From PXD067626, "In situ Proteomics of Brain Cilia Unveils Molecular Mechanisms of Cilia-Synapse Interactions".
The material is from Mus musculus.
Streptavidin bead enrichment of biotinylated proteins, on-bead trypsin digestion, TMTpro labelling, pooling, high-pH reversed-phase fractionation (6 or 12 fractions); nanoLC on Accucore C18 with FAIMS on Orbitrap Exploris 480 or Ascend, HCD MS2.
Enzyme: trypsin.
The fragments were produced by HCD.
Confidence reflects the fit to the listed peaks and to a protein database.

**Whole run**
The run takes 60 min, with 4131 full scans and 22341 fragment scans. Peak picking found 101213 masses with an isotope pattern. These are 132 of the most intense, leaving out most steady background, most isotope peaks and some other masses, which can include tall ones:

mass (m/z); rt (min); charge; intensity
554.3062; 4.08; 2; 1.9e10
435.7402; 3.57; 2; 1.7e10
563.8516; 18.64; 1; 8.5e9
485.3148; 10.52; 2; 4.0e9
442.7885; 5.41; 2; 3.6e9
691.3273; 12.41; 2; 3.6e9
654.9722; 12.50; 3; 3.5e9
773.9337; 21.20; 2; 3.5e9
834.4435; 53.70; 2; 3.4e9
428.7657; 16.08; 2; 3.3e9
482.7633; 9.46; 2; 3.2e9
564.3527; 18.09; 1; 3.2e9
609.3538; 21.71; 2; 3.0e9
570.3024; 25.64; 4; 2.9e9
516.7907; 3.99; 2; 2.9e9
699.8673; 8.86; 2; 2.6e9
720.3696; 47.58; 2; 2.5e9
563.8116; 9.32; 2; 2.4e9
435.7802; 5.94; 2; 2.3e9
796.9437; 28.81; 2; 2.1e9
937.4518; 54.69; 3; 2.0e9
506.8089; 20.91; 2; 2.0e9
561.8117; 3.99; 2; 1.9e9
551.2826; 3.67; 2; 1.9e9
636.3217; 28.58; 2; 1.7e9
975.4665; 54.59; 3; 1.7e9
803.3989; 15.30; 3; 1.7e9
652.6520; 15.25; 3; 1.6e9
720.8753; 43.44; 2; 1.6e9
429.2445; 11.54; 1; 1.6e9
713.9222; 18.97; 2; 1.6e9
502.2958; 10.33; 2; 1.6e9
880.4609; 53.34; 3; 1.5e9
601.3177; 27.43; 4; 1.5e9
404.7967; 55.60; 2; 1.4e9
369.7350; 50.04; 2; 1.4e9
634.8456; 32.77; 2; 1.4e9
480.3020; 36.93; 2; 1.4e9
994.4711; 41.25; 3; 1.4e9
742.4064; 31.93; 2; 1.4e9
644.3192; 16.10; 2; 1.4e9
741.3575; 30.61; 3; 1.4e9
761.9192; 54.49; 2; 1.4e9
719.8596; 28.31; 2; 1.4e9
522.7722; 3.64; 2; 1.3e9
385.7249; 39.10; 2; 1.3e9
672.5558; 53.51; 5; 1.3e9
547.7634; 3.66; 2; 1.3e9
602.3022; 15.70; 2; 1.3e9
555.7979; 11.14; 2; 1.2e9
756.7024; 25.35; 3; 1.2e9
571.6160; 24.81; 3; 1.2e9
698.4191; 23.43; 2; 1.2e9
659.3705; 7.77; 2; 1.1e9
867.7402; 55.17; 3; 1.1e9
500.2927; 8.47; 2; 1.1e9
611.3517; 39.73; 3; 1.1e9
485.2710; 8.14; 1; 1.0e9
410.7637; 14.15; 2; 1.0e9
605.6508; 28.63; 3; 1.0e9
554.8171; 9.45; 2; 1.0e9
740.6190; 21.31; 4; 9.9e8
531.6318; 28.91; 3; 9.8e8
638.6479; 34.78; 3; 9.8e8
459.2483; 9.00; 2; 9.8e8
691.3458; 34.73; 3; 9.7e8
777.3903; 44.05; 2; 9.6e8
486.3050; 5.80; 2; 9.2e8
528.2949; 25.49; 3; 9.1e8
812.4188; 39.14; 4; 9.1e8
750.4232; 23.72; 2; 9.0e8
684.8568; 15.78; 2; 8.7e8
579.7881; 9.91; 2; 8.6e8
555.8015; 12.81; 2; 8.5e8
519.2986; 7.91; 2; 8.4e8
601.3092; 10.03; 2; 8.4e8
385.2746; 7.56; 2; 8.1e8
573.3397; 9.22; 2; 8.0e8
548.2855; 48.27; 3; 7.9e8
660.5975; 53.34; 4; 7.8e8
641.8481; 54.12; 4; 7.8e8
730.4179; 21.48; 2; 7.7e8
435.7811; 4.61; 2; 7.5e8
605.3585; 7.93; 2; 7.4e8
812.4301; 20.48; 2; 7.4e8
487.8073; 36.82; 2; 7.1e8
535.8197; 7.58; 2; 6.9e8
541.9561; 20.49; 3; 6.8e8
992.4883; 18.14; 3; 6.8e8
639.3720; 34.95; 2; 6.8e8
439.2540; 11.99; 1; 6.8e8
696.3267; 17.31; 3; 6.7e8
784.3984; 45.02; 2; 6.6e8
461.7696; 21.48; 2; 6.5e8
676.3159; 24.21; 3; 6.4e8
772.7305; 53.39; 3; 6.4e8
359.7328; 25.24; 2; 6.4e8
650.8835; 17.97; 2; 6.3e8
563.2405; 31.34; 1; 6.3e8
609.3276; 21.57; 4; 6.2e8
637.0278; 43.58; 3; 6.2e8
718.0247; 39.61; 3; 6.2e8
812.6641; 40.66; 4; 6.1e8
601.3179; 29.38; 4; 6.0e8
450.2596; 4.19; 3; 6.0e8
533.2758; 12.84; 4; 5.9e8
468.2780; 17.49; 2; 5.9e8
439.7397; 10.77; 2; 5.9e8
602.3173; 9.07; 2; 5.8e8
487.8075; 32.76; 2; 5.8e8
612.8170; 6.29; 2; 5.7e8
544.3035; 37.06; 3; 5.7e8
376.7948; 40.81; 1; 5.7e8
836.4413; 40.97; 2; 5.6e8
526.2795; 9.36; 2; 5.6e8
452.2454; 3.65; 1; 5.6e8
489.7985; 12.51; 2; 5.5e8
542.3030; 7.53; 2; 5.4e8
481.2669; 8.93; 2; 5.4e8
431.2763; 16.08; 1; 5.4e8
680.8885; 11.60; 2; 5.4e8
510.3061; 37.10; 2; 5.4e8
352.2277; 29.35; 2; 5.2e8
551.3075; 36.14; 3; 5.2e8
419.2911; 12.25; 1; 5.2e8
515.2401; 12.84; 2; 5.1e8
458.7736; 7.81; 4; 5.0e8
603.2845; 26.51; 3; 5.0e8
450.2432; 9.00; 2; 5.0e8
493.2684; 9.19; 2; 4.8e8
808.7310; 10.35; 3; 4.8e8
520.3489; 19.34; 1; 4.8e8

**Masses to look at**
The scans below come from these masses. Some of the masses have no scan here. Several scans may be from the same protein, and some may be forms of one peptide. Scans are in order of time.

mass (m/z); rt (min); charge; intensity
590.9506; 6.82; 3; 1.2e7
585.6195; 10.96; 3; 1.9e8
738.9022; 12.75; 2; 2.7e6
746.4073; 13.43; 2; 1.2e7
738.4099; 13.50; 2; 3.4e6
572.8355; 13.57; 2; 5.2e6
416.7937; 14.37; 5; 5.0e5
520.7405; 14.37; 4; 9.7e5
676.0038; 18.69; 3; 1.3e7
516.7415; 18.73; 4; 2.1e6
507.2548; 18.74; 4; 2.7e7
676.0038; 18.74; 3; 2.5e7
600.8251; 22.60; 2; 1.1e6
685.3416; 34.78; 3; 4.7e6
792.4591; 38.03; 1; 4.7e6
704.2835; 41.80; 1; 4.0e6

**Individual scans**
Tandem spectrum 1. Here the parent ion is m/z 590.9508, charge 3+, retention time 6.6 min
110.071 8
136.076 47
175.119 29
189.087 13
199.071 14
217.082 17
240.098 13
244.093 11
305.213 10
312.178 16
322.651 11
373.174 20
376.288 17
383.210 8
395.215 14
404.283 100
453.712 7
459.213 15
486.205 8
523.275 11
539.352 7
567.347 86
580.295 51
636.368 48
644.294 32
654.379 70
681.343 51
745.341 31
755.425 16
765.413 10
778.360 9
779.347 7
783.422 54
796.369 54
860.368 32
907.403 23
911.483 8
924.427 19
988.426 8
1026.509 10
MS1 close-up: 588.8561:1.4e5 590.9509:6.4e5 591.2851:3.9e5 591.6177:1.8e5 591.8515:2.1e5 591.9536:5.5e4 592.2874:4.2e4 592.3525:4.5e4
Best candidate: (tmtpro)-VYSEQDTGQM(ox)HR (confidence 99%)
Peak assignments:
175.119: y1
312.178: y2
459.213: y3
644.294: y5
322.651: y5++
745.341: y6
373.174: y6++
860.368: y7
988.426: y8
404.283: b1
567.347: b2
654.379: b3
783.422: b4
911.483: b5
1026.509: b6
395.215: y3-CH4SO
523.275: y4-CH4SO
580.295: y5-CH4SO
681.343: y6-CH4SO
796.369: y7-CH4SO
924.427: y8-CH4SO
486.205: y8-NH3++
636.368: b3-H2O
765.413: b4-H2O
376.288: a1
539.352: a2
755.425: a4
189.087: internal-SE-CO
199.071: internal-SE-H2O
217.082: internal-SE
244.093: internal-QD
110.071: immonium H
136.076: immonium Y
305.213: intact tag

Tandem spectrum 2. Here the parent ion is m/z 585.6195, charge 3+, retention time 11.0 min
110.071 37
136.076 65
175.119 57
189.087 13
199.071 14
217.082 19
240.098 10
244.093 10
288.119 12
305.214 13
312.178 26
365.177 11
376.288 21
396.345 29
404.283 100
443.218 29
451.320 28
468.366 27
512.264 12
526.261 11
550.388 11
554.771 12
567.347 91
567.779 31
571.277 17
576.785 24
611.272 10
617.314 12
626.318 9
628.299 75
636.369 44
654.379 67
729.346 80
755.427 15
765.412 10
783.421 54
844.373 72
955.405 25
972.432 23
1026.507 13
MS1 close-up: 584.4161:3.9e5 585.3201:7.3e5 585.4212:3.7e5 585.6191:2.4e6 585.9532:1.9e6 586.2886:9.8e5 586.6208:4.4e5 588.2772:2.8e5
Relative to scan 1, the neutral mass is about 15.99 Da lighter. The peaks in common include scan 1's b1, b2, b3, b4, b6, y1 and y2. Shifted by that mass, divided by the ion's charge: scan 1's y3 to 443.218, y5 to 628.299, y6 to 729.346, y6++ to 365.177, y7 to 844.373.
Best candidate: (tmtpro)-VYSEQDTGQMHR (confidence 99%)
Peak assignments:
175.119: y1
312.178: y2
443.218: y3
571.277: y4
628.299: y5
729.346: y6
365.177: y6++
844.373: y7
972.432: y8
404.283: b1
567.347: b2
654.379: b3
783.421: b4
1026.507: b6
611.272: y5-NH3
955.405: y8-NH3
636.369: b3-H2O
765.412: b4-H2O
376.288: a1
755.427: a4
189.087: internal-SE-CO
199.071: internal-SE-H2O
217.082: internal-SE
244.093: internal-QD
110.071: immonium H
136.076: immonium Y
305.214: intact tag

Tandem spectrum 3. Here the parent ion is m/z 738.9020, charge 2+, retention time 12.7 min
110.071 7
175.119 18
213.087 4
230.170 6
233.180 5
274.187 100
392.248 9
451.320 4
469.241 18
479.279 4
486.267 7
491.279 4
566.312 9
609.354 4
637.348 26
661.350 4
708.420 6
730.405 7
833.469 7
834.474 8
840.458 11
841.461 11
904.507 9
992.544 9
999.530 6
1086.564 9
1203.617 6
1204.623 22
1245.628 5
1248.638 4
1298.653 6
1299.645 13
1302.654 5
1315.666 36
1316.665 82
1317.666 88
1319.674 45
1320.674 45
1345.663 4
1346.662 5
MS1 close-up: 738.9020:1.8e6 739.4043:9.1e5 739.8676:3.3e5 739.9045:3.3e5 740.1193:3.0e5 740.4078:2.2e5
Best candidate: (tmtpro)-SSSAPVASPN(deam)VR (confidence 99%)
Peak assignments:
175.119: y1
274.187: y2
486.267: y4
840.458: y8
392.248: b1
479.279: b2
566.312: b3
637.348: b4
833.469: b6
904.507: b7
1203.617: b10
469.241: y4-NH3
609.354: a4
841.461: y8 isotope

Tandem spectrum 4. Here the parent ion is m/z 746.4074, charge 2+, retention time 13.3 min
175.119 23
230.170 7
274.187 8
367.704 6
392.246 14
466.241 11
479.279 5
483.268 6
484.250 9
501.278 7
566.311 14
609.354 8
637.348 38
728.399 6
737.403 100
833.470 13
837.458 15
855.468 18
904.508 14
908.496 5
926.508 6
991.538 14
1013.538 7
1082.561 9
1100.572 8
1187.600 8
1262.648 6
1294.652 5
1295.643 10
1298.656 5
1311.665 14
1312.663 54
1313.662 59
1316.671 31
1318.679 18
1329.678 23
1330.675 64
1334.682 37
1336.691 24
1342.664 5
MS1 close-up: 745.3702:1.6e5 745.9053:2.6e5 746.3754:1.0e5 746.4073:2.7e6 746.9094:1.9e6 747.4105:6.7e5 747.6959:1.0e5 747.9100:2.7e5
Against scan 3, the neutral mass is about 15.01 Da heavier. The peaks in common include that scan's b1, b2, b3, b4, b6, b7, y1 and y2. Moved by the same mass: scan 3's y4 to 501.278, y8 to 855.468.
Best candidate: (tmtpro)-SSSAPVASP(ox)NVR (confidence 75%)
Peak assignments:
175.119: y1
274.187: y2
501.278: y4
855.468: y8
926.508: y9
1013.538: y10
1100.572: y11
392.246: b1
479.279: b2
566.311: b3
637.348: b4
833.470: b6
904.508: b7
991.538: b8
483.268: y4-H2O
484.250: y4-NH3
837.458: y8-H2O
908.496: y9-H2O
1082.561: y11-H2O
609.354: a4
737.403: precursor-H2O++

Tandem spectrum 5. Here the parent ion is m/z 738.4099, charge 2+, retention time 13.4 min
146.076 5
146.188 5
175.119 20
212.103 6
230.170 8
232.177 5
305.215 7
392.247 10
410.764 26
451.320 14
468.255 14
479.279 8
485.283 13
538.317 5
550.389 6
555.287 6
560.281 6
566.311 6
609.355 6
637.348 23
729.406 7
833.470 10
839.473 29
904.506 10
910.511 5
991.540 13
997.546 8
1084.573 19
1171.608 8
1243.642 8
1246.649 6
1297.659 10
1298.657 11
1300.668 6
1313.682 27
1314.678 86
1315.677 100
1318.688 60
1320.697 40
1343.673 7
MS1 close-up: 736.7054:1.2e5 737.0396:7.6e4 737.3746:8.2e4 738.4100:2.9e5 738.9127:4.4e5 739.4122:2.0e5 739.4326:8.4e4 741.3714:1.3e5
Compared with scan 3, this peptide measures about 0.98 Da lighter. Shared peaks include scan 3's b1, b2, b3, b4, b6, b7 and y1. Shifted by that mass: scan 3's y4 to 485.283, y8 to 839.473.
Best candidate: (tmtpro)-SSSAPVASPNVR (confidence 99%)
Peak assignments:
175.119: y1
485.283: y4
839.473: y8
910.511: y9
997.546: y10
1084.573: y11
392.247: b1
479.279: b2
566.311: b3
637.348: b4
833.470: b6
904.506: b7
991.540: b8
468.255: y4-NH3
555.287: y5-NH3
538.317: a3
609.355: a4
729.406: precursor-H2O++
305.215: intact tag

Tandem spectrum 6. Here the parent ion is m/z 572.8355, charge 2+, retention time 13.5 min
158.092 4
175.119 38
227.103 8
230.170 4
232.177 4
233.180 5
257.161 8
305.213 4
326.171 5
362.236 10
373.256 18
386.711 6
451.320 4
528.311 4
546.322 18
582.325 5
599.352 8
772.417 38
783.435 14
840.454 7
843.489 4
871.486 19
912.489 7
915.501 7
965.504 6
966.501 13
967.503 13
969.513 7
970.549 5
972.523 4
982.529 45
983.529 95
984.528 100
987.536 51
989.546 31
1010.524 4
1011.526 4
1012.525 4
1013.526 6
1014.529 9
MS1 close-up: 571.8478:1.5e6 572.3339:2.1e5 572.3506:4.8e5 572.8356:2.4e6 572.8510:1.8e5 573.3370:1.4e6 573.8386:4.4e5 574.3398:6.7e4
Best candidate: (tmtpro)-GPSPEVVR (confidence 98%)
Peak assignments:
175.119: y1
373.256: y3
599.352: y5
783.435: y7
362.236: b1
546.322: b3
772.417: b5
871.486: b6
970.549: b7
158.092: y1-NH3
257.161: y2-NH3
582.325: y5-NH3
528.311: b3-H2O
843.489: a6
326.171: internal-PEV
305.213: intact tag

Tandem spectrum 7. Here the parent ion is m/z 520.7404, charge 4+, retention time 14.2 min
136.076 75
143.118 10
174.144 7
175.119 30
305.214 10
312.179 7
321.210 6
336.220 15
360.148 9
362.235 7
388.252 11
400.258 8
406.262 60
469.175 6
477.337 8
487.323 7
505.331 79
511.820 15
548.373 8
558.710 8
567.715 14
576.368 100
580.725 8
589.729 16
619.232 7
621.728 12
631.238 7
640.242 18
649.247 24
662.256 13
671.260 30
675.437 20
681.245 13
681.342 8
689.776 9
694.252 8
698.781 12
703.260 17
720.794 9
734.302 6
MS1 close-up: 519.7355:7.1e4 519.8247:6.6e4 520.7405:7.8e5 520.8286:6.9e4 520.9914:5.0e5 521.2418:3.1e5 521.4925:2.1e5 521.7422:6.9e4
Best candidate: (tmtpro)-TVAVYSEQDTGQM(ox)HR and a calcium ion in place of two protons (+37.947 Da), position not fixed by the fragments (confidence 90%)
Peak assignments:
175.119: y1
312.179: y2
621.728: y10++
703.260: y11++
469.175: y11+++
406.262: b1
505.331: b2
576.368: b3
675.437: b4
681.342: y6-CH4SO
589.729: y10-CH4SO++
671.260: y11-CH4SO++
694.252: y11-H2O++
487.323: b2-H2O
477.337: a2
548.373: a3
136.076: immonium Y
305.214: intact tag

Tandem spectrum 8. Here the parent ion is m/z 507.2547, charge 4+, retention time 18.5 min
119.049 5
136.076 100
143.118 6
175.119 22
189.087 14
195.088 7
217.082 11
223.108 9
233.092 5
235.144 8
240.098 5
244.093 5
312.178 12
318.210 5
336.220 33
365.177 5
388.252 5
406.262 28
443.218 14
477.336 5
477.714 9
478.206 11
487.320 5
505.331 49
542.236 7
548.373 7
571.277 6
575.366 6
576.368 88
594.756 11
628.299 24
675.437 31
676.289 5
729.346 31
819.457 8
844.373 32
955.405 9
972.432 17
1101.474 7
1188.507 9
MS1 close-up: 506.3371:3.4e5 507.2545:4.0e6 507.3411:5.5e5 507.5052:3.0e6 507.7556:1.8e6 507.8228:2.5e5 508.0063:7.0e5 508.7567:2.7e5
Relative to scan 2, this peptide measures about 271.15 Da heavier. Recurring here: that scan's y2, y3, y4, y5, y6, y6++, y7 and y8. Moved by the same mass: scan 2's b1 to 675.437 (b4 here).
Best candidate: (tmtpro)-TVAVYSEQDTGQMHR (confidence 99%)
Peak assignments:
175.119: y1
312.178: y2
443.218: y3
571.277: y4
628.299: y5
729.346: y6
365.177: y6++
844.373: y7
972.432: y8
1101.474: y9
1188.507: y10
594.756: y10++
676.289: y11++
406.262: b1
505.331: b2
576.368: b3
675.437: b4
955.405: y8-NH3
477.714: y8-H2O++
478.206: y8-NH3++
542.236: y9-H2O++
487.320: b2-H2O
477.336: a2
548.373: a3
189.087: internal-SE-CO
217.082: internal-SE
244.093: internal-QD
136.076: immonium Y

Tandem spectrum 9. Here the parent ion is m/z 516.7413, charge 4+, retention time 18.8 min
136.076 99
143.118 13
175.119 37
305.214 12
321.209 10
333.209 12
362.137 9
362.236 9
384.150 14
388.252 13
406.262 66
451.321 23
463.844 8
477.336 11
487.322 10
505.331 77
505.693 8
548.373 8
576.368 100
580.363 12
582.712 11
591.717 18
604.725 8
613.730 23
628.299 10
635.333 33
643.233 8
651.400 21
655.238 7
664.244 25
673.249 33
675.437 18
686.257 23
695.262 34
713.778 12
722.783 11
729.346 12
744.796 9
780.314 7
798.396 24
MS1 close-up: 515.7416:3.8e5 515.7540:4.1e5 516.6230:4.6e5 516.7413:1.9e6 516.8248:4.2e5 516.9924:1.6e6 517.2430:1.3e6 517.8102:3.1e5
Compared with scan 7, this peptide measures about 16.00 Da lighter. Shared peaks include that scan's b1, b2, b3, b4 and y1. Shifted by that mass, divided by the ion's charge: scan 7's y10++ to 613.730, y11++ to 695.262, y11+++ to 463.844.
Best candidate: (tmtpro)-TVAVYSEQDTGQMHR and a calcium ion in place of two protons (+37.947 Da), position not fixed by the fragments (confidence 90%)
Peak assignments:
175.119: y1
628.299: y5
729.346: y6
505.693: y8++
613.730: y10++
695.262: y11++
463.844: y11+++
744.796: y12++
780.314: y13++
406.262: b1
505.331: b2
576.368: b3
675.437: b4
604.725: y10-H2O++
686.257: y11-H2O++
487.322: b2-H2O
477.336: a2
548.373: a3
136.076: immonium Y
305.214: intact tag

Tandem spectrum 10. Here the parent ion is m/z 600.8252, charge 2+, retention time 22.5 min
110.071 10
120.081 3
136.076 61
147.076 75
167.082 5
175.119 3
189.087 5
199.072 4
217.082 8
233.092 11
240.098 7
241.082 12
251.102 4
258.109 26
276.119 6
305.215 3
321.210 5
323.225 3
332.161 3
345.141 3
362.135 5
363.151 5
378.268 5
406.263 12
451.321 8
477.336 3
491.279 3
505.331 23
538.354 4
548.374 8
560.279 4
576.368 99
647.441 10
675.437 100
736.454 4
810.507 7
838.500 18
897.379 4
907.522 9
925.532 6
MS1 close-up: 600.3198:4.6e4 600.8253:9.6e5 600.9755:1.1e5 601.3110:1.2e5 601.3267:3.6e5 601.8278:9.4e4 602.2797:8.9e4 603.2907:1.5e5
Relative to scan 8, the neutral mass is about 825.35 Da lighter. Recurring here: that scan's b1, b2, b3 and b4. Moved by the same mass: that scan's y8 to 147.076 (y1 here), y9 to 276.119 (y2 here), y10 to 363.151 (y3 here).
Best candidate: (tmtpro)-TVAVYSEQ (confidence 99%)
Peak assignments:
147.076: y1
276.119: y2
363.151: y3
406.263: b1
505.331: b2
576.368: b3
675.437: b4
838.500: b5
925.532: b6
258.109: y2-H2O
345.141: y3-H2O
907.522: b6-H2O
378.268: a1
477.336: a2
548.374: a3
647.441: a4
810.507: a5
189.087: internal-SE-CO
199.072: internal-SE-H2O
217.082: internal-SE
233.092: internal-YS-H2O
251.102: internal-YS
136.076: immonium Y
305.215: intact tag

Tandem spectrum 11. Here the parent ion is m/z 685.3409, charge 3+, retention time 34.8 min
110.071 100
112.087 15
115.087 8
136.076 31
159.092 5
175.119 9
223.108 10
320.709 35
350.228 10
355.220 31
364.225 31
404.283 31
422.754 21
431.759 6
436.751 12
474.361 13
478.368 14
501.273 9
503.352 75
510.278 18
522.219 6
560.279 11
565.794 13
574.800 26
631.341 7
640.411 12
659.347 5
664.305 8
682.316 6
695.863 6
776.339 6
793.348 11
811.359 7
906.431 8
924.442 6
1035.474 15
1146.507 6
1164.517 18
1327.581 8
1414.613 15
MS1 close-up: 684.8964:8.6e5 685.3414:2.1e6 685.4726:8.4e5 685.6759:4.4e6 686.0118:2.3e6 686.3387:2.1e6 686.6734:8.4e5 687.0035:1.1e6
Best candidate: (tmtpro)-VVHSYEELEENYT(-h2o)R (confidence 50%); (tmtpro)-VVHSYEELEE(-h2o)NYTR (confidence 25%); (tmtpro)-VVHSYEE(-h2o)LEENYTR (confidence 5%)
The fragments leave the site open.
Peak assignments for the first candidate:
175.119: y1
664.305: y5
793.348: y6
906.431: y7
1035.474: y8
1164.517: y9
1327.581: y10
1414.613: y11
776.339: y12++
404.283: b1
503.352: b2
640.411: b3
320.709: b3++
364.225: b4++
510.278: b6++
574.800: b7++
631.341: b8++
695.863: b9++
1146.507: y9-H2O
355.220: b4-H2O++
436.751: b5-H2O++
501.273: b6-H2O++
565.794: b7-H2O++
110.071: immonium H
112.087: immonium R-NH3
136.076: immonium Y

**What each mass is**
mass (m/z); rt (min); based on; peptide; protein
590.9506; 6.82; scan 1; (tmtpro)-VYSEQDTGQM(ox)HR; Pc
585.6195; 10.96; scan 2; (tmtpro)-VYSEQDTGQMHR; Pc
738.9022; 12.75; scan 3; (tmtpro)-SSSAPVASPN(deam)VR; Pc
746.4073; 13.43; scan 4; (tmtpro)-SSSAPVASP(ox)NVR (uncertain); Pc, if the peptide is right
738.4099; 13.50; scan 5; (tmtpro)-SSSAPVASPNVR; Pc
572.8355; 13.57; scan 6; (tmtpro)-GPSPEVVR; Pc
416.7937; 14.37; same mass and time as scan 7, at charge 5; (tmtpro)-TVAVYSEQDTGQM(ox)HR with a calcium ion in place of two protons (+37.947 Da); the site is not settled; Pc
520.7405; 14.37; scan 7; (tmtpro)-TVAVYSEQDTGQM(ox)HR with a calcium ion in place of two protons (+37.947 Da) (unlocalised); Pc
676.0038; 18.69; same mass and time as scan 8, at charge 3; (tmtpro)-TVAVYSEQDTGQMHR; Pc
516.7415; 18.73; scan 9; (tmtpro)-TVAVYSEQDTGQMHR + a calcium ion in place of two protons (+37.947 Da) (site open); Pc
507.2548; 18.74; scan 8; (tmtpro)-TVAVYSEQDTGQMHR; Pc
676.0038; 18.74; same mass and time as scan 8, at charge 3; (tmtpro)-TVAVYSEQDTGQMHR; Pc
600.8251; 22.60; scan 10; (tmtpro)-TVAVYSEQ; Pc
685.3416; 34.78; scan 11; (tmtpro)-VVHSYEELEENYT(-h2o)R (site uncertain); Pc
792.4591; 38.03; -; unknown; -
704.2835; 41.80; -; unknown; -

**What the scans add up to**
- Scans 1, 2, 3, 5, 6, 7, 8, 9, 10 and 11: 6 peptides of Pyruvate carboxylase, mitochondrial (Pc, Q05920). These scans cover residues 19-30, 63-77, 140-147 and 206-219 of its 1178 residues. Scan 4 may belong here too.